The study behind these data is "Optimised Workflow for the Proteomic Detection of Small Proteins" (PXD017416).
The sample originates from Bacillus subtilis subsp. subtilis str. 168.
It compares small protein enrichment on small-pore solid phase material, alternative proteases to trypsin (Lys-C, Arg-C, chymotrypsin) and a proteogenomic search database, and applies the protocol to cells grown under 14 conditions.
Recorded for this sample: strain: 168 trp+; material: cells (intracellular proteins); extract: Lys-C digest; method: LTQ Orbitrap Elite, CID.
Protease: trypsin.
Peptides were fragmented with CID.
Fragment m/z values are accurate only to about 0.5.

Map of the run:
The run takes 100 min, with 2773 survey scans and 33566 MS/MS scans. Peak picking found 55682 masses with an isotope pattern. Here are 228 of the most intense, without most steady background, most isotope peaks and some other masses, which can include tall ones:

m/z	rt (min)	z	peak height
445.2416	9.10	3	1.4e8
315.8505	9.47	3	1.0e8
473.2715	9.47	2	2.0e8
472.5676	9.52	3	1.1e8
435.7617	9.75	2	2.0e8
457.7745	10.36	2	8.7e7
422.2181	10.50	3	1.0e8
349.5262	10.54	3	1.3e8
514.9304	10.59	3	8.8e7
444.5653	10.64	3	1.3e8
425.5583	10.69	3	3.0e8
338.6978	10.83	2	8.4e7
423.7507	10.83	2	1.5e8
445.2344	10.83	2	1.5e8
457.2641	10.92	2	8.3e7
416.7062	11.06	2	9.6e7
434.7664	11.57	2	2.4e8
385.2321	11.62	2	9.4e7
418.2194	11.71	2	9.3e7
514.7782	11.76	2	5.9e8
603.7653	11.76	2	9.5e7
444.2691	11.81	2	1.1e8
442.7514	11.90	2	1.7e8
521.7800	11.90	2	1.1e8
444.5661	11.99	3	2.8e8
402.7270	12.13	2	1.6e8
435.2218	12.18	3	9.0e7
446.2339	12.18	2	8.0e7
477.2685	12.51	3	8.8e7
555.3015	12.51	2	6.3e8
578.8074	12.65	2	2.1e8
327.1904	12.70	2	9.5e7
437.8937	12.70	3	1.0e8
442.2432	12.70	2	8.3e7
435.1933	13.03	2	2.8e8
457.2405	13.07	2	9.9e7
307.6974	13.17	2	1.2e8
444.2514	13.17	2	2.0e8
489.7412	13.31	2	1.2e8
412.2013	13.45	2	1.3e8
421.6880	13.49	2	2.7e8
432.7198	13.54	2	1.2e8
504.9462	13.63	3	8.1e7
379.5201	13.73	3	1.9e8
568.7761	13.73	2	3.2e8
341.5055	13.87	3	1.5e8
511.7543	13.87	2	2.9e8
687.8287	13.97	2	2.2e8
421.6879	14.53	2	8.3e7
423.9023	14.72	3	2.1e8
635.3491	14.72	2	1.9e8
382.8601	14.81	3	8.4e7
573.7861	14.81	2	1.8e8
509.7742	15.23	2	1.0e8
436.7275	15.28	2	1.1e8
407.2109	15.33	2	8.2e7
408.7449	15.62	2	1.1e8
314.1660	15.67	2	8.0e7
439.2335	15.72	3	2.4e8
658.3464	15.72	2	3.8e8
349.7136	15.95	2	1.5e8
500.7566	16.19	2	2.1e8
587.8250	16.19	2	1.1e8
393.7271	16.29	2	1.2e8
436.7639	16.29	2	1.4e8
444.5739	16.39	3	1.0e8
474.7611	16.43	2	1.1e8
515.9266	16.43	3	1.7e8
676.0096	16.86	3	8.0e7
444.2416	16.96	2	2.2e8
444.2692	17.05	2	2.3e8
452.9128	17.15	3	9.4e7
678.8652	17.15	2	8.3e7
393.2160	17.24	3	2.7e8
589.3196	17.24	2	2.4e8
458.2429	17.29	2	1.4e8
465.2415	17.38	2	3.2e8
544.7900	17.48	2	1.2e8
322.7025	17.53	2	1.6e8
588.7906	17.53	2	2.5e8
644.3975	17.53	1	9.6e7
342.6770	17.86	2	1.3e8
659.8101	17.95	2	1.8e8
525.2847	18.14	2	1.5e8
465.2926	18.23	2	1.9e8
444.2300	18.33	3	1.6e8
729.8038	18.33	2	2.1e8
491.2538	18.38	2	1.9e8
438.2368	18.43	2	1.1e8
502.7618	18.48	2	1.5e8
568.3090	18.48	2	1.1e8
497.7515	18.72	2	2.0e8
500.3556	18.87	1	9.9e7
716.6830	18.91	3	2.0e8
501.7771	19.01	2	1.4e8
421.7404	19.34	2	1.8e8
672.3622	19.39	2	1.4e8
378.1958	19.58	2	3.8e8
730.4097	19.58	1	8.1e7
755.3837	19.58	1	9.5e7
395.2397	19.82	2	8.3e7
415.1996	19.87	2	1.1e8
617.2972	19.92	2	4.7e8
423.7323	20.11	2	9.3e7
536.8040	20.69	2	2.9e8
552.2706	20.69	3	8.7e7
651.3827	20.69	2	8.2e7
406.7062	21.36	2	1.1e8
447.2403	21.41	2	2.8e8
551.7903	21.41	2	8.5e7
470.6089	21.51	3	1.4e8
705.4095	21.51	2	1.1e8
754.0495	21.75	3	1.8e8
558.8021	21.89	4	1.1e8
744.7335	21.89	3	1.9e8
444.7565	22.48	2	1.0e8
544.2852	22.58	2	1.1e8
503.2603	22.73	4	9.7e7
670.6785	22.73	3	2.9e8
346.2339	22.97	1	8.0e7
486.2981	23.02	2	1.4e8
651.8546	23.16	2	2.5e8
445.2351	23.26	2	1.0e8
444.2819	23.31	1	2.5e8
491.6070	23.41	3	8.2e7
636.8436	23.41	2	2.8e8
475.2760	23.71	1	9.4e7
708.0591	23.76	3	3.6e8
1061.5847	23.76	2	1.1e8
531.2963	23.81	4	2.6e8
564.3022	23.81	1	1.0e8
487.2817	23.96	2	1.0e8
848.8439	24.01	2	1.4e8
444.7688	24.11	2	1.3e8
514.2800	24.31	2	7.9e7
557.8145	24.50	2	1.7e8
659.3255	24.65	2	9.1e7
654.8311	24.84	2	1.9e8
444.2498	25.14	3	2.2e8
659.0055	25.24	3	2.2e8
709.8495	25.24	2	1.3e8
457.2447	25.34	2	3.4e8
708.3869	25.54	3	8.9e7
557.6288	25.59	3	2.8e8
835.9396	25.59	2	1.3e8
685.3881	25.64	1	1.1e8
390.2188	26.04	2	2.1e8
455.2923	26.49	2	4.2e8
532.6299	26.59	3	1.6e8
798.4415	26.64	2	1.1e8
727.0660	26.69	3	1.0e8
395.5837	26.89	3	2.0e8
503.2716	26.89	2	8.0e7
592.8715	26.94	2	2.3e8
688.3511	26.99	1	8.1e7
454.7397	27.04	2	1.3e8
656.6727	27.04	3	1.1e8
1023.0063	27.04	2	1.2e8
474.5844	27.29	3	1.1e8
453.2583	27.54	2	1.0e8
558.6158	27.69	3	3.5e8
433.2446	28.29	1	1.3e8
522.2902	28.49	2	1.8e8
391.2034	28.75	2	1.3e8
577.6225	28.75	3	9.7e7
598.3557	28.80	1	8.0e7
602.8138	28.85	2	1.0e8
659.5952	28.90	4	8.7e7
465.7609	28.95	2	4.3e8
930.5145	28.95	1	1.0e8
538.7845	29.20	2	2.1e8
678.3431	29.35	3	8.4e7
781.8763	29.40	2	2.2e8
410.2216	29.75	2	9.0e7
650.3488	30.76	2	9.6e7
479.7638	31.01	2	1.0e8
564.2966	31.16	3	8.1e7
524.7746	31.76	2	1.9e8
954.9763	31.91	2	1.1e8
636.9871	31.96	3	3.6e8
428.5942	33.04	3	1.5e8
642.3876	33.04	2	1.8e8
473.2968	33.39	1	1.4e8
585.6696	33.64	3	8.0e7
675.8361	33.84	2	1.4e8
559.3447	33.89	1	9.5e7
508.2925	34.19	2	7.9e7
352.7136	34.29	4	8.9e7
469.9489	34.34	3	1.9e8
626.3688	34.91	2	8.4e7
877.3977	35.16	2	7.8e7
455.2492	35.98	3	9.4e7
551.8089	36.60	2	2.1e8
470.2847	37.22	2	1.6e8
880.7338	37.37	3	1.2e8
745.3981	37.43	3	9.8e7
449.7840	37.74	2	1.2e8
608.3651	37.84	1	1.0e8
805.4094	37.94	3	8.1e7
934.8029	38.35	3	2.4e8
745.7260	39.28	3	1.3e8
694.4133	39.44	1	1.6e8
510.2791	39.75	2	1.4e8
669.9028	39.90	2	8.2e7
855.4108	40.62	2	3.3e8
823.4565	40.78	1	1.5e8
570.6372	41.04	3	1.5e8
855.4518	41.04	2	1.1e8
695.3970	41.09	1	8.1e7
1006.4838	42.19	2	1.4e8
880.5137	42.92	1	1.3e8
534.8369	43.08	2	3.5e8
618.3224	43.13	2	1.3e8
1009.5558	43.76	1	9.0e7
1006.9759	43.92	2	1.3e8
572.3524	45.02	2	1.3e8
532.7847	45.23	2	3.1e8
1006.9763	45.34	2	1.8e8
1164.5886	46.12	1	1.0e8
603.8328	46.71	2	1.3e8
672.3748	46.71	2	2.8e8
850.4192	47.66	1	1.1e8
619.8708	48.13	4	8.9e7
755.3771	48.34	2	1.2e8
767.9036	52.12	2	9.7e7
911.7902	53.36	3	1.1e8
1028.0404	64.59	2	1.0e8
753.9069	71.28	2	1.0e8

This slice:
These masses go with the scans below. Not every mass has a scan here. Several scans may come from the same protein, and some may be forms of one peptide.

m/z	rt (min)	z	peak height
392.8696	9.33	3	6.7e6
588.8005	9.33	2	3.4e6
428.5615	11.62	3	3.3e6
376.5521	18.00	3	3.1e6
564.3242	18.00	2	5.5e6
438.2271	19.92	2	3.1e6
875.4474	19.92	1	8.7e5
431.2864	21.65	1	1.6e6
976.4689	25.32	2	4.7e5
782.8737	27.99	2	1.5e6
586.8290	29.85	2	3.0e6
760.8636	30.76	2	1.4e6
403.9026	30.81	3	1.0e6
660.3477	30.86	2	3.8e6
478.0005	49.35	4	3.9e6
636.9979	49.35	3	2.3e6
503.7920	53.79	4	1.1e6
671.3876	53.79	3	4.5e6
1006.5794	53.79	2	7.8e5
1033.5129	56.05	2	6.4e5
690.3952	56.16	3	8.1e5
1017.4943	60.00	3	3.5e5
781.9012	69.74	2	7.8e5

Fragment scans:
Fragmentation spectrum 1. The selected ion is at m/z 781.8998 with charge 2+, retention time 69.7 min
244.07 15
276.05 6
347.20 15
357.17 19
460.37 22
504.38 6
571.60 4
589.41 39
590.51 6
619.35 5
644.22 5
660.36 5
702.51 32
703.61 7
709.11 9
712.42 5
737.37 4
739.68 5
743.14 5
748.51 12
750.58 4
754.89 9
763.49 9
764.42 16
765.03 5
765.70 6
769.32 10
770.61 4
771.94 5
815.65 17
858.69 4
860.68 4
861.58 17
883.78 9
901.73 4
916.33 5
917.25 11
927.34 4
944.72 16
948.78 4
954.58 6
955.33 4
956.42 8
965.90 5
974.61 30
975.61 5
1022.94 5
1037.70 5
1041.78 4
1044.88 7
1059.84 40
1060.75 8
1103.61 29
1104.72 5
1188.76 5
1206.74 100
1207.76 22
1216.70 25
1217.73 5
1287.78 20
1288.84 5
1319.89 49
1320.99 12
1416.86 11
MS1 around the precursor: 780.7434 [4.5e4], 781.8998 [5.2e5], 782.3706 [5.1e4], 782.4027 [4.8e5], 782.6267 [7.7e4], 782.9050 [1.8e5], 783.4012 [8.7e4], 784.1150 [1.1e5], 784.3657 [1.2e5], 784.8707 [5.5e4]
Rank 1: not identified

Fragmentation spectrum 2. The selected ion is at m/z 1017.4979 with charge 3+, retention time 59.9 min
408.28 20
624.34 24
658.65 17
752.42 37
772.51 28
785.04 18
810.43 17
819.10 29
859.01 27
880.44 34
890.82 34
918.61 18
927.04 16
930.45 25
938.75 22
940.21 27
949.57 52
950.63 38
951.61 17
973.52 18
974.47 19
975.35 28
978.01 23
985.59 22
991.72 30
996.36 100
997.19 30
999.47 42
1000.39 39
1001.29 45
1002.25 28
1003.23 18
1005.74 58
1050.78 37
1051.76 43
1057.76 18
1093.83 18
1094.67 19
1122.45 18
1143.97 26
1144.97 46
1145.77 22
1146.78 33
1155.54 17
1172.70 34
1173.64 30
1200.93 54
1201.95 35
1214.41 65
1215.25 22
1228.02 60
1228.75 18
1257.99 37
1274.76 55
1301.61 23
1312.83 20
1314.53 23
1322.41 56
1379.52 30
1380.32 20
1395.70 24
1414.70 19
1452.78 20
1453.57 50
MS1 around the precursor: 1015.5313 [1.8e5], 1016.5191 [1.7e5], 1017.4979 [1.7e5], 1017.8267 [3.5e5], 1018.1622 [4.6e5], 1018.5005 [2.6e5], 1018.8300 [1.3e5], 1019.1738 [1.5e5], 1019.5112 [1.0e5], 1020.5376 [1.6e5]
Rank 1: no confident match

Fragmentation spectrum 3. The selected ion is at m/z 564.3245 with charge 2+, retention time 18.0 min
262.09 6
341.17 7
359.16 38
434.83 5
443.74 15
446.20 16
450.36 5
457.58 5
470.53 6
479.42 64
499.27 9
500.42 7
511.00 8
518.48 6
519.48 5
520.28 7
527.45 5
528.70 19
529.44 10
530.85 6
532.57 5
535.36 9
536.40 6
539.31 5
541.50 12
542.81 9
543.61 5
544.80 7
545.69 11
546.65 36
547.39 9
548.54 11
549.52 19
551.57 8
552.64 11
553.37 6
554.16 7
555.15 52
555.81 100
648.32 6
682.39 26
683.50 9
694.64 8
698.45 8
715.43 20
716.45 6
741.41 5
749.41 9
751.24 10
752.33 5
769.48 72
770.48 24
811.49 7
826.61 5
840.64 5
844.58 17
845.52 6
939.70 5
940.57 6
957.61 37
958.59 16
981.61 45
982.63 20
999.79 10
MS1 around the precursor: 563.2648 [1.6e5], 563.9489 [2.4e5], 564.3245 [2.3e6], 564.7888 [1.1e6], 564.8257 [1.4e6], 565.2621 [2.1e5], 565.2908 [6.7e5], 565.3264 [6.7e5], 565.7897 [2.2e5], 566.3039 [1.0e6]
Rank 1: AVIERISPDK
P(correct): 99%
Identified fragments: precursor-H2O^2 at 555.81; b7 at 769.48; y8^2 at 479.42; b9 at 981.61; y3 at 359.16; y8 at 957.61; b6 at 682.39; b7 isotope at 770.48; b9 isotope at 982.63; y6 at 715.43; y7 at 844.58; y4 at 446.20; y8 isotope at 958.59; b6 isotope at 683.50; y6-NH3 at 698.45; y3-H2O at 341.17; y7 isotope at 845.52; y6 isotope at 716.45; y8-NH3 at 940.57; y2 at 262.09

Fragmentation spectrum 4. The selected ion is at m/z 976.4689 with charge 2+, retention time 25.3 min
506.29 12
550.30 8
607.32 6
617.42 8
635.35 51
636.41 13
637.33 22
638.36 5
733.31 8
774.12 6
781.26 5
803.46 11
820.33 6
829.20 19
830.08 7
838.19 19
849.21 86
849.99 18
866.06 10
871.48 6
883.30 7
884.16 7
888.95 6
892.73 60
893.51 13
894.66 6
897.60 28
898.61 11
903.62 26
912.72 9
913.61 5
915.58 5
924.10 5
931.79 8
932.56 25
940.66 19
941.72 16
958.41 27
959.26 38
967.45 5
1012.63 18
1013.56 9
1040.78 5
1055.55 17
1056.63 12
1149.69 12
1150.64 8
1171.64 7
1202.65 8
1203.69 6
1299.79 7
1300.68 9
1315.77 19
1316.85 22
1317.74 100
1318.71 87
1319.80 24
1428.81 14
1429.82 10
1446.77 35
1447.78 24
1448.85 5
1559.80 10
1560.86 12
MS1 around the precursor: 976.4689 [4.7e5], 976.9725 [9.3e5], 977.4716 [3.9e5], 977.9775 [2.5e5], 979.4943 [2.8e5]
Rank 1: APSHLEPAHDFISGSQMK
P(correct): 99%
Identified fragments: y12 at 1317.74; y12 isotope at 1318.71; y15^2 at 849.21; y16^2 at 892.73; b6 at 635.35; y13 at 1446.77; y8 at 897.60; b17^2 at 903.62; y13 isotope at 1447.78; y6 at 637.33; b12 at 1315.77; b9 at 940.66; b16^2 at 838.19; y9 at 1012.63; b10 at 1055.55; y13-H2O at 1428.81; b6 isotope at 636.41; y10 at 1149.69; b5 at 506.29; y14 isotope at 1560.86; b10 isotope at 1056.63; b8 at 803.46; y8 isotope at 898.61; y14 at 1559.80; y13-H2O isotope at 1429.82; y9 isotope at 1013.56; y12-NH3 at 1300.68; b6-H2O at 617.42; y10 isotope at 1150.64; y5 at 550.30; y12-H2O at 1299.79; a6 at 607.32; b15^2 at 774.12; y6 isotope at 638.36

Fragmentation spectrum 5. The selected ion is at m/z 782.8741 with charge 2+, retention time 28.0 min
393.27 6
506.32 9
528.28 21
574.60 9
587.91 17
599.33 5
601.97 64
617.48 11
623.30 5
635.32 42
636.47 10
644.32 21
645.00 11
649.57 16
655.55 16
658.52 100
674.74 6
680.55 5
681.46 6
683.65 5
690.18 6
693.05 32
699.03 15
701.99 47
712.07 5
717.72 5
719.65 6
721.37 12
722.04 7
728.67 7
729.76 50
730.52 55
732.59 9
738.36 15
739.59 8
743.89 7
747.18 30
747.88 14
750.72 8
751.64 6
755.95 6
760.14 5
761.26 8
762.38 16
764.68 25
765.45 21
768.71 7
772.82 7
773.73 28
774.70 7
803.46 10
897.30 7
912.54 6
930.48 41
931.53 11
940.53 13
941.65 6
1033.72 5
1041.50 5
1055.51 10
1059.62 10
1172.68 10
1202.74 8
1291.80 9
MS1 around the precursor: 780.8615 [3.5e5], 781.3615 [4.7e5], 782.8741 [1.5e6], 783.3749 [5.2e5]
Against scan 4, the neutral mass is about 387.19 Da lighter. Recurring here: that scan's b5, b6, b8, b9 and b10. Shifted by that mass, divided by the ion's charge: scan 4's y10 to 762.38 (y7 here), y12 to 930.48 (y9 here), y13 to 1059.62 (y10 here), y14 to 1172.68 (y11 here), y15^2 to 655.55 (y12^2 here).
Rank 1: APSHLEPAHDFISGS
P(correct): 99%
Identified fragments: b12^2 at 658.52; b11^2 at 601.97; b14^2 at 730.52; b13^2 at 701.99; b6 at 635.32; y9 at 930.48; precursor-H2O^2 at 773.73; b10^2 at 528.28; y7 at 762.38; y12^2 at 655.55; y13^2 at 699.03; b9 at 940.53; y9 isotope at 931.53; b6-H2O at 617.48; y11 at 1172.68; b10 at 1055.51; b8 at 803.46; y10 at 1059.62; b6 isotope at 636.47; b5 at 506.32; b7 at 732.59; b11 at 1202.74; b4 at 393.27; b9 isotope at 941.65; y10-H2O at 1041.50

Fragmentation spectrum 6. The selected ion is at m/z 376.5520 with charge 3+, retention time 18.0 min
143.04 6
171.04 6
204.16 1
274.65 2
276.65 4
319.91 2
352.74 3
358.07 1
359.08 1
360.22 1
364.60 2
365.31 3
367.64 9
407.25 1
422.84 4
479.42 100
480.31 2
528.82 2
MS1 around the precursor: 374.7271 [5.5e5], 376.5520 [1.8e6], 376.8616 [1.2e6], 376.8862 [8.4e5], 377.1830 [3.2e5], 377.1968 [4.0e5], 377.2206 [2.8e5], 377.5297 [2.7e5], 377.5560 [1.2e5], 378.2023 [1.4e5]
Rank 1: AVIERISPDK
P(correct): 99%
Identified fragments: y8^2 at 479.42; b2 at 171.04; a2 at 143.04; y7^2 at 422.84

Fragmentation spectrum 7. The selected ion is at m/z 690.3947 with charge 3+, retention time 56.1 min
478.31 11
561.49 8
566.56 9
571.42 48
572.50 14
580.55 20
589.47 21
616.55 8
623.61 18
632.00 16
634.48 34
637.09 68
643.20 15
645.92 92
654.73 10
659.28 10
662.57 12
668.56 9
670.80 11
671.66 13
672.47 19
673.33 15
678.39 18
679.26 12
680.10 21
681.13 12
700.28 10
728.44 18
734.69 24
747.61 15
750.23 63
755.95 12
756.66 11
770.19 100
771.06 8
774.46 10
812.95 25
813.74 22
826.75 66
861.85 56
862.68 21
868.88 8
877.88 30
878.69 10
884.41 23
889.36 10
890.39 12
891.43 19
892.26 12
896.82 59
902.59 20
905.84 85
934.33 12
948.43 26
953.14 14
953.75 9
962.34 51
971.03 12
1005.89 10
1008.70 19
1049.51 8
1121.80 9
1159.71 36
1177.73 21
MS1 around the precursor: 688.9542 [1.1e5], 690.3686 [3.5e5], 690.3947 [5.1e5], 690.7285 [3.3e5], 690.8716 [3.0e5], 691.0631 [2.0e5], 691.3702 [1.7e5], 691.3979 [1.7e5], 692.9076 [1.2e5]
Rank 1: RELD(cam)VVREQLTAAIASLK
P(correct): 30%
Could also be: RE(cam)LDVVREQLTAAIASLK - 20%; (cam)-RELDVVREQLTAAIASLK - 20%; other - 30%
These differ only in where the modification sits.
Identified fragments, assuming the first: b13^2 at 770.19; b16^2 at 905.84; b14^2 at 826.75; y14^2 at 750.23; b15^2 at 861.85; b17^2 at 962.34; b4 at 571.42; b12^2 at 734.69; b4 isotope at 572.50; y8 at 774.46

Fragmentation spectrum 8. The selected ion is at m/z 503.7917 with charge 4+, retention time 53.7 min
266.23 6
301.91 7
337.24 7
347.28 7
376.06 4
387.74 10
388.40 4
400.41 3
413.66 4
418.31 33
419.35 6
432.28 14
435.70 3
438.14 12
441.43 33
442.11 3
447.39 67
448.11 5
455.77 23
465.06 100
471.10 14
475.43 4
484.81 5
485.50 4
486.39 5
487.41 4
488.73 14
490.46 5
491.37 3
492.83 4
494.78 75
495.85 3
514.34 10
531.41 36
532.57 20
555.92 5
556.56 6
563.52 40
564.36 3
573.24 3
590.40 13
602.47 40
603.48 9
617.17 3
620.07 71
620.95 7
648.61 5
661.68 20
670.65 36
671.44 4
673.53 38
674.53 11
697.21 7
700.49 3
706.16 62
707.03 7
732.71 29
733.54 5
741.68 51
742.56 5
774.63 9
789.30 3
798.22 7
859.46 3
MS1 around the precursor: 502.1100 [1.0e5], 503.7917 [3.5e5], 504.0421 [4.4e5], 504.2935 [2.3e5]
Rank 1: RELDVVREQLTAAIASLK
P(correct): 99%
Identified fragments: b10^2 at 620.07; b11^3 at 447.39; b12^2 at 706.16; b13^2 at 741.68; b9^2 at 563.52; y6 at 602.47; y7 at 673.53; b11^2 at 670.65; y5 at 531.41; y4 at 418.31; b13-H2O^2 at 732.71; b11-H2O^2 at 661.68; b12^3 at 471.10; y7 isotope at 674.53; y8^2 at 387.74; b4 at 514.34; y6 isotope at 603.48; y8 at 774.63; y3 at 347.28; y4 isotope at 419.35; y13^2 at 700.49

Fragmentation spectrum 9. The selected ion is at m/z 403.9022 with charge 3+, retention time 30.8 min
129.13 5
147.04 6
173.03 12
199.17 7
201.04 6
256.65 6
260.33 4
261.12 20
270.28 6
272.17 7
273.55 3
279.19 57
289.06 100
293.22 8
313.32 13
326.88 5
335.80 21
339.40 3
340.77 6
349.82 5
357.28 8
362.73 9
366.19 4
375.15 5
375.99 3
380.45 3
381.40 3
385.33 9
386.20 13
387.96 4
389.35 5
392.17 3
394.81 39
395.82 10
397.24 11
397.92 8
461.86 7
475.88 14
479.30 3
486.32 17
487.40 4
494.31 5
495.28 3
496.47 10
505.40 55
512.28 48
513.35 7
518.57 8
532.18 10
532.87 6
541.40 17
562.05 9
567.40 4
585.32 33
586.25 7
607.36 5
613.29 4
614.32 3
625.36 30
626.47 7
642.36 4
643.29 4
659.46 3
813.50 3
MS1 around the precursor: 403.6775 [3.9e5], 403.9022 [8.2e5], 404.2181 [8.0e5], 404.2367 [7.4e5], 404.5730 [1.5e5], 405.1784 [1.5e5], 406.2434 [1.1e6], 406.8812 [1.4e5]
Rank 1: SIREVLDHLK
P(correct): 99%
Identified fragments: y8^2 at 505.40; y4 at 512.28; b5 at 585.32; y5 at 625.36; b4 at 486.32; b8^2 at 475.88; y5^2 at 313.32; a2 at 173.03; y3 at 397.24; b9^2 at 532.18; y8-H2O^2 at 496.47; y9^2 at 562.05; y6^2 at 362.73; b3 at 357.28; precursor-H2O^3 at 397.92; b5^2 at 293.22; y4 isotope at 513.35; y3^2 at 199.17; b5 isotope at 586.25; y5 isotope at 626.47; b2 at 201.04; y4^2 at 256.65; y1 at 147.04; y4-H2O at 494.31; y5-H2O at 607.36; y1-H2O at 129.13; b4 isotope at 487.40; y2 at 260.33; b7 at 813.50

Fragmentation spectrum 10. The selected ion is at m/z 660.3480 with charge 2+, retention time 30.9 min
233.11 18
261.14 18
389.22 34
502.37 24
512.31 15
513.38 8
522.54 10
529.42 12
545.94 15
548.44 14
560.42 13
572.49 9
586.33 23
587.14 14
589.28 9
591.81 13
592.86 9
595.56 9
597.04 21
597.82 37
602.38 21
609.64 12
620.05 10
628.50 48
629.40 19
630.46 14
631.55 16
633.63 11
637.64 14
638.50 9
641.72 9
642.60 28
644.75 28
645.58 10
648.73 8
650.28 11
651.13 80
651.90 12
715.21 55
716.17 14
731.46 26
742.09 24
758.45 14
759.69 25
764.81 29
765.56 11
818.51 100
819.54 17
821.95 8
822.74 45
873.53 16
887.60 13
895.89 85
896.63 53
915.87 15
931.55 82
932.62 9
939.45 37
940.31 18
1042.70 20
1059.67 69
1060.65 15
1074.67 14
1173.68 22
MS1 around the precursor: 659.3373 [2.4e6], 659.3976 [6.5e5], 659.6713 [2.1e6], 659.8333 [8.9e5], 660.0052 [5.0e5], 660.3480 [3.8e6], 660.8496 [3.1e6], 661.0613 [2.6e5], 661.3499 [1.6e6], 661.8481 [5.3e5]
Rank 1: M(ox)IQLSEDQIVK
P(correct): 99%
Identified fragments: y7 at 818.51; y8 at 931.55; precursor-H2O^2 at 651.13; y9 at 1059.67; b3 at 389.22; y6 at 731.46; b4 at 502.37; b10 at 1173.68; y5 at 602.38; b2 at 261.14; a2 at 233.11; y7 isotope at 819.54; y9 isotope at 1060.65; b9 at 1074.67; b5 at 589.28; y8 isotope at 932.62

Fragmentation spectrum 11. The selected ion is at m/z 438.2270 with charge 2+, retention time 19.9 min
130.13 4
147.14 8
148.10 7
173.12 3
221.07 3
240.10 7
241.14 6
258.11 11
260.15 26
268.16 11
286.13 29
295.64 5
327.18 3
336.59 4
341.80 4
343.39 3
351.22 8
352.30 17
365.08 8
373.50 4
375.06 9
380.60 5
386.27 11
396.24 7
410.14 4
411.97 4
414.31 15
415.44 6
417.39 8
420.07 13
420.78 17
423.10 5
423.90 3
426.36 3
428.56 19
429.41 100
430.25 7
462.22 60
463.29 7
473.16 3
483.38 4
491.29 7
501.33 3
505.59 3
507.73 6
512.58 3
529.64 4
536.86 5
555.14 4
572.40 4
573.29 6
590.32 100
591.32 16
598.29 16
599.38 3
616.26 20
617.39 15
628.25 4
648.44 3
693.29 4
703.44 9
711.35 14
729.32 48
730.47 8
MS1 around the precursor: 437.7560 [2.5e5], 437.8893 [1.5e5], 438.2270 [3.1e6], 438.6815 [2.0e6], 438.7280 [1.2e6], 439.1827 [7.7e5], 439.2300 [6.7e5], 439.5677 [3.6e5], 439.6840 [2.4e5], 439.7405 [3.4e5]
Rank 1: DGLQSDIK
P(correct): 99%
Identified fragments: y5 at 590.32; precursor-H2O^2 at 429.41; y4 at 462.22; b7 at 729.32; b3 at 286.13; y2 at 260.15; b6 at 616.26; y6^2 at 352.30; b6-H2O at 598.29; y5 isotope at 591.32; b4 at 414.31; b7-H2O at 711.35; a3 at 258.11; b3-H2O at 268.16; y6 at 703.44; y1 at 147.14; b7 isotope at 730.47; y4 isotope at 463.29; b4-H2O at 396.24; y5-NH3 at 573.29; y1-NH3 at 130.13; b5 at 501.33; b2 at 173.12

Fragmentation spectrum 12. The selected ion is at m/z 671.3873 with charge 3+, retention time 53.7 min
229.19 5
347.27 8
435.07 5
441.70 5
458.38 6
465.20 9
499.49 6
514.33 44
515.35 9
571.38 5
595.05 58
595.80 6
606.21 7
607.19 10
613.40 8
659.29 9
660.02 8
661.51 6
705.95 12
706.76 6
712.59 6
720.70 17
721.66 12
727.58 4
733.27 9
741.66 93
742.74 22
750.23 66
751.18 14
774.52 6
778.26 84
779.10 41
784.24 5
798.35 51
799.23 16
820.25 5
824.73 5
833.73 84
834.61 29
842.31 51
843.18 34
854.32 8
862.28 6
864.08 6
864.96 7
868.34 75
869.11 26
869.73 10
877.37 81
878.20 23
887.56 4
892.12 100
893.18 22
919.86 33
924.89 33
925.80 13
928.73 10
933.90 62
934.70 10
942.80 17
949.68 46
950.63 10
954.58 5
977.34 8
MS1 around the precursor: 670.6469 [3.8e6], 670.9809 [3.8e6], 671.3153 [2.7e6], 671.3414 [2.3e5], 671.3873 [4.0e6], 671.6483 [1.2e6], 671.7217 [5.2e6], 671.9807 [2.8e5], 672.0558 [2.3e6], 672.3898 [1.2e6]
The same neutral mass as scan 8, in a different charge state and at about the same time. The peaks in common include that scan's b4, b12^2, b13^2, y3 and y8.
Rank 1: RELDVVREQLTAAIASLK
P(correct): 99%
Identified fragments: b13^2 at 741.66; b15^2 at 833.73; b16^2 at 877.37; y14^2 at 750.23; b17^2 at 933.90; b14^2 at 798.35; b4 at 514.33; b12^2 at 705.95; y17^2 at 928.73; b4 isotope at 515.35; b5 at 613.40; y3 at 347.27; y8 at 774.52; b11-H2O^2 at 661.51; y16^2 at 864.08; b6 at 712.59; y9 at 887.56

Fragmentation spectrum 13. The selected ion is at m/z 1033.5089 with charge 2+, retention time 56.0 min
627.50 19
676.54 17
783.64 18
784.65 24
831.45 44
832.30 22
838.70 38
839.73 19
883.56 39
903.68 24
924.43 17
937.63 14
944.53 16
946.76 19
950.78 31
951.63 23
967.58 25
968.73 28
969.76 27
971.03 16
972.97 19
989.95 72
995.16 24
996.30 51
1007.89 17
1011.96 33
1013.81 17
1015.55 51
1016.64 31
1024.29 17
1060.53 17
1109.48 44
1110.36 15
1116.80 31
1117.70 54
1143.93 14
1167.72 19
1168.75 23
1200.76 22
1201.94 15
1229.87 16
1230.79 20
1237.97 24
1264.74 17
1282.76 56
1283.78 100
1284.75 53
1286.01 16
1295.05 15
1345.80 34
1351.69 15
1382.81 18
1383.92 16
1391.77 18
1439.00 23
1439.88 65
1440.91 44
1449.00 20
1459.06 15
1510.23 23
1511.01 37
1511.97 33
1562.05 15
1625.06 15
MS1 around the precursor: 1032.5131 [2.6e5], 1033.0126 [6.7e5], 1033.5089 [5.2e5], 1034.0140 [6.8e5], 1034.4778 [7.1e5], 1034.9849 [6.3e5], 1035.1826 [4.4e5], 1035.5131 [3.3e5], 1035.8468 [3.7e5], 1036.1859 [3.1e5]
Rank 1: ELAEIAGVDAEEYGLN(deam)MLK
P(correct): 55%
Could also be: ELAEIAGVDAEEYGLNMLK via the M+1 peak - 5%; other - 40%
The 1 Da shift has two readings: isotope or deamidation.
Identified fragments, assuming the first: y11 at 1283.78; y13 at 1439.88; y11 isotope at 1284.75; y13 isotope at 1440.91; y14 at 1511.01; y14 isotope at 1511.97; y8 at 968.73; y10 at 1168.75; b6 at 627.50; y12 at 1382.81; b8 at 783.64; y6 at 676.54; y12 isotope at 1383.92

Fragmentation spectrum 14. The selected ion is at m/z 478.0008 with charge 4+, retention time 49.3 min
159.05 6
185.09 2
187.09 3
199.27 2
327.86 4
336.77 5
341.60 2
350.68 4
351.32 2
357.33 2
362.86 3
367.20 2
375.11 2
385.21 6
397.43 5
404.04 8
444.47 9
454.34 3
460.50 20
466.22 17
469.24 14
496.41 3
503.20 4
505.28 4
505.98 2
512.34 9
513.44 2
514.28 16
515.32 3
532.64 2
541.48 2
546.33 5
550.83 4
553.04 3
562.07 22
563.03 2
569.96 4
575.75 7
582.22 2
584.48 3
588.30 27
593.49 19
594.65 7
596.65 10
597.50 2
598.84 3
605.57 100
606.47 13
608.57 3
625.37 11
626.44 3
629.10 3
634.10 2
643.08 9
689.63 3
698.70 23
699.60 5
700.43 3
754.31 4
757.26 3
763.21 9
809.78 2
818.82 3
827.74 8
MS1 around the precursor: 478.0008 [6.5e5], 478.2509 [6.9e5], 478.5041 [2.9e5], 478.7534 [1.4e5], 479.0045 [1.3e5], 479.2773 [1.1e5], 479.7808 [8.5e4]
Relative to scan 9, the neutral mass is about 699.29 Da heavier. The peaks in common include scan 9's y3, y4, y5 and y9^2. Moved by the same mass, divided by the ion's charge: that scan's b5^2 to 643.08 (b11^2 here).
Rank 1: PSAEEWSIREVLDHLK
P(correct): 99%
Identified fragments: y10^2 at 605.57; b15^3 at 588.30; y11^2 at 698.70; y9^2 at 562.07; b10^2 at 593.49; y11^3 at 466.22; b5 at 514.28; y5 at 625.37; y4 at 512.34; y12^2 at 763.21; b11^2 at 643.08; Imm-W at 159.05; b4 at 385.21; y3 at 397.43; b5 isotope at 515.32; y5 isotope at 626.44; y4 isotope at 513.44

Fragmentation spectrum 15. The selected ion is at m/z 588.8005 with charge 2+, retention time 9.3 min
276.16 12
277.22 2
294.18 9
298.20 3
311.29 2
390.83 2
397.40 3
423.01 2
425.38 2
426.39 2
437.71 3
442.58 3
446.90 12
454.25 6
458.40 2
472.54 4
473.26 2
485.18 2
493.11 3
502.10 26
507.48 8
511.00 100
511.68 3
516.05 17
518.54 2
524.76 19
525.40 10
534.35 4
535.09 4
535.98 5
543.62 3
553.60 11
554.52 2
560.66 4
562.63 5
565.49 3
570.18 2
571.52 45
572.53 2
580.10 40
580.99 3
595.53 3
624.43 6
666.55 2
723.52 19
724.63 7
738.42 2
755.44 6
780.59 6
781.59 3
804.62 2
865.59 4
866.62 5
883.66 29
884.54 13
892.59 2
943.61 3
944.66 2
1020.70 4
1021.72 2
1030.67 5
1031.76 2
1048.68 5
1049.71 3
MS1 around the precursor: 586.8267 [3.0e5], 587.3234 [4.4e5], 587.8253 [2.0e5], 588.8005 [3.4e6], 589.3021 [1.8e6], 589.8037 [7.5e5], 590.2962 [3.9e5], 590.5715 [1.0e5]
Rank 1: GVHC(cam)GLRYSK
P(correct): 99%
Identified fragments: y8^2 at 511.00; precursor-H2O^2 at 580.10; y7 at 883.66; y8-H2O^2 at 502.10; y6 at 723.52; b9^2 at 516.05; y7 isotope at 884.54; b3-H2O at 276.16; y4 at 553.60; b3 at 294.18; y6 isotope at 724.63; b7 at 780.59; b6 at 624.43; b4 at 454.25; y7-NH3 at 866.62; b9 at 1030.67; y7-H2O at 865.59; y8 at 1020.70; y3 at 397.40; b8 at 943.61; b7 isotope at 781.59; y4 isotope at 554.52; y8 isotope at 1021.72; y5 at 666.55; b9 isotope at 1031.76; b8 isotope at 944.66

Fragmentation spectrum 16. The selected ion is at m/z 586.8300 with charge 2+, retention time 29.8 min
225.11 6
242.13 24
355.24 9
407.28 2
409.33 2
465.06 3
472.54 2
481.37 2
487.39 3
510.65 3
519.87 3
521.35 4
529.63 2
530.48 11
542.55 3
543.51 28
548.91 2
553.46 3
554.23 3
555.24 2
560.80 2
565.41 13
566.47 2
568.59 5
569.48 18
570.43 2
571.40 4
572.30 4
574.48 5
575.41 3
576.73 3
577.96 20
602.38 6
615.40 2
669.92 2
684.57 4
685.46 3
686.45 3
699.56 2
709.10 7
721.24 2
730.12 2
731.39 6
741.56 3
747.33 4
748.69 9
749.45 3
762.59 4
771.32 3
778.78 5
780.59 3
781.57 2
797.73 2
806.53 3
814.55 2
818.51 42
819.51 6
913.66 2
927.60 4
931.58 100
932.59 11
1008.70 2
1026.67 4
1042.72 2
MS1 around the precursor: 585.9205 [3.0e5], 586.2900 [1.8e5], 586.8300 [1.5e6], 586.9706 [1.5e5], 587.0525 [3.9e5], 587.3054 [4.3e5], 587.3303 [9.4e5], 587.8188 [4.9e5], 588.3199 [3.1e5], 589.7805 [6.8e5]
Compared with scan 10, this peptide measures about 147.04 Da lighter. Shared peaks include that scan's y5, y6, y7 and y8. Moved by the same mass: that scan's b3 to 242.13 (b2 here), b4 to 355.24 (b3 here), b9 to 927.60 (b8 here), b10 to 1026.67 (b9 here).
Rank 1: IQLSEDQIVK
P(correct): 99%
Identified fragments: y8 at 931.58; y7 at 818.51; b2 at 242.13; precursor-H2O^2 at 577.96; y9^2 at 530.48; y8 isotope at 932.59; b3 at 355.24; y6 at 731.39; b2-NH3 at 225.11; y7 isotope at 819.51; y5 at 602.38; b9 at 1026.67; b8 at 927.60; b5 at 571.40; b6 at 686.45; y4 at 487.39; b7 at 814.55; b9-H2O at 1008.70

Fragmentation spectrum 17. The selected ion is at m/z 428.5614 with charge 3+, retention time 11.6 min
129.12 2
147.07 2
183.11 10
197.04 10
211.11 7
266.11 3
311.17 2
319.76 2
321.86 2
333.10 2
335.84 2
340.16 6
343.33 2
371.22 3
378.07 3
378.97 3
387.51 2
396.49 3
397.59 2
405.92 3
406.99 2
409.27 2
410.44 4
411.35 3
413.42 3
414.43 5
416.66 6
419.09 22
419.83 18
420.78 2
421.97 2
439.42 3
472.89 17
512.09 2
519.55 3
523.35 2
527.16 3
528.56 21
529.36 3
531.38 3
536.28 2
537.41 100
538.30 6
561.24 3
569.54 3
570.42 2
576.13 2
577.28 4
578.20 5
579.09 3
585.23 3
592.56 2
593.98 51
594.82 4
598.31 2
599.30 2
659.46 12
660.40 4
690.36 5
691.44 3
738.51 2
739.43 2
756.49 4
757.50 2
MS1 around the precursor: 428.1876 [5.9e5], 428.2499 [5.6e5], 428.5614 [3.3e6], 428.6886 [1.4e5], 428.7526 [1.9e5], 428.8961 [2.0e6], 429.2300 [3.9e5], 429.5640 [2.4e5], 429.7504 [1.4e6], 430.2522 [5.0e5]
Rank 1: PLEVAQDRNNK
P(correct): 99%
Identified fragments: y9^2 at 537.41; y10^2 at 593.98; y9-H2O^2 at 528.56; y8^2 at 472.89; a2 at 183.11; b2 at 211.11; b3 at 340.16; y4 at 531.38; y1 at 147.07

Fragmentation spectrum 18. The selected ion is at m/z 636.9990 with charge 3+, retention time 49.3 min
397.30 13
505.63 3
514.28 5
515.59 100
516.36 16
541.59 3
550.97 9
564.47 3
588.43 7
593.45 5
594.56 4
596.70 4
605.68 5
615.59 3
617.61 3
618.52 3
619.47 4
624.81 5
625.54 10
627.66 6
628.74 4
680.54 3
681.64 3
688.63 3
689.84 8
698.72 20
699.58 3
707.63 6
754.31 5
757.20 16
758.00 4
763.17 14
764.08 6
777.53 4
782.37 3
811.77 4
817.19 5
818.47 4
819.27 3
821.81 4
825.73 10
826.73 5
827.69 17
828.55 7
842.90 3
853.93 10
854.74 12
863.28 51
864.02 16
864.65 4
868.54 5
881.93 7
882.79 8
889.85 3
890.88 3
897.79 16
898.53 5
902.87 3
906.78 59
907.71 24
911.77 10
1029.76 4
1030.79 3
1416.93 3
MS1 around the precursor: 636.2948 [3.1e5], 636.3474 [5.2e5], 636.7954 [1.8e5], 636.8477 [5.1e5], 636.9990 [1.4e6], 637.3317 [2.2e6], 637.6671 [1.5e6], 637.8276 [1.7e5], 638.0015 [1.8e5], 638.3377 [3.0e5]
Same neutral mass as scan 14, at another charge and at about the same time. Recurring here: scan 14's b5, b10^2, y3, y5, y10^2, y11^2 and y12^2.
Rank 1: PSAEEWSIREVLDHLK
P(correct): 99%
Identified fragments: y15^2 at 906.78; y14^2 at 863.28; y11^2 at 698.72; y13^2 at 827.69; y15-H2O^2 at 897.79; b13^2 at 757.20; y12^2 at 763.17; y3 at 397.30; y14-H2O^2 or y7 at 853.93; y5 at 625.54; b14^2 at 825.73; b14^3 at 550.97; y6-NH3 at 707.63; b5 at 514.28; y10^2 at 605.68; b10^2 at 593.45; y8^2 at 505.63

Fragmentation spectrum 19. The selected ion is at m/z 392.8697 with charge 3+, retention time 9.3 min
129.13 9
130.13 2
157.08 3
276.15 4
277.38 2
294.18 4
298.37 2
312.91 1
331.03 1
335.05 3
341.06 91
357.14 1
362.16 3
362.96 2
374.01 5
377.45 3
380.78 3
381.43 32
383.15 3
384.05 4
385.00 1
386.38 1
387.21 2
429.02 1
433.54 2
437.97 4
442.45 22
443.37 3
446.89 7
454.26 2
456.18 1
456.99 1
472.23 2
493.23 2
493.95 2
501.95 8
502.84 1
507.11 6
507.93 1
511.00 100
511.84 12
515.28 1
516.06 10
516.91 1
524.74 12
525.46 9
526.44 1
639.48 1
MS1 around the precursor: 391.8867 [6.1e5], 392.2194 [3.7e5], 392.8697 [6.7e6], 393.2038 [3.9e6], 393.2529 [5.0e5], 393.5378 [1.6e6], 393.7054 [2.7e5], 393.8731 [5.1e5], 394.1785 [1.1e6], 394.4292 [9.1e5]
Same neutral mass as scan 15, in a different charge state and at about the same time. The peaks in common include that scan's b3, b9^2 and y8^2.
Rank 1: GVHC(cam)GLRYSK
P(correct): 99%
Identified fragments: y8^2 at 511.00; y8^3 at 341.06; y7^2 at 442.45; b9^2 at 516.06; a2 or y1-H2O at 129.13; b3 at 294.18; b3-H2O at 276.15; b2 at 157.08; y6^2 at 362.16; b5-H2O at 493.23

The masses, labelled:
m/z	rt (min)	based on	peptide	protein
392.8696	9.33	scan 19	GVHC(cam)GLRYSK	argJ
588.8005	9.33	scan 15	GVHC(cam)GLRYSK	argJ
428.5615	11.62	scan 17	PLEVAQDRNNK	yuaE
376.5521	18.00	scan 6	AVIERISPDK	folD
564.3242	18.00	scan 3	AVIERISPDK	folD
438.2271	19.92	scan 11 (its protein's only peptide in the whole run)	DGLQSDIK	yqkE (rests on one peptide)
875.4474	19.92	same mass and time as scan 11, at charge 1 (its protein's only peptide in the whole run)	DGLQSDIK	yqkE (rests on one peptide)
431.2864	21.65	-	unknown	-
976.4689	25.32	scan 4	APSHLEPAHDFISGSQMK	yuaE
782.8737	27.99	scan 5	APSHLEPAHDFISGS	yuaE
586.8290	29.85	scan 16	IQLSEDQIVK	argJ
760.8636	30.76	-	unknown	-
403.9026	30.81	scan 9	SIREVLDHLK	yuaE
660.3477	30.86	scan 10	M(ox)IQLSEDQIVK	argJ
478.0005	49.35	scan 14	PSAEEWSIREVLDHLK	yuaE
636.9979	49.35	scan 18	PSAEEWSIREVLDHLK	yuaE
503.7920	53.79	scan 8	RELDVVREQLTAAIASLK	yuaE
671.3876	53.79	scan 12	RELDVVREQLTAAIASLK	yuaE
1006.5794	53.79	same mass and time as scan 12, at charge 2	RELDVVREQLTAAIASLK	yuaE
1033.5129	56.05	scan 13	ELAEIAGVDAEEYGLN(deam)MLK (uncertain)	ppaC, if the peptide is right
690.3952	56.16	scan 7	RELD(cam)VVREQLTAAIASLK (only a guess)	yuaE, if the peptide is right
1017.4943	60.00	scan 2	unknown	-
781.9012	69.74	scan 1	unknown	-

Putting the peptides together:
- Scans 4, 5, 8, 9, 12, 14, 17 and 18: 6 peptides of Uncharacterized protein YuaE (yuaE, O32078). These scans cover residues 27-42, 68-78 and 81-116 of its 162 residues. Scan 7 may belong here too.
- Scans 10, 15, 16 and 19: 3 peptides of Arginine biosynthesis bifunctional protein ArgJ (argJ, P36843). These scans cover residues 1-11 and 26-35 of its 406 residues.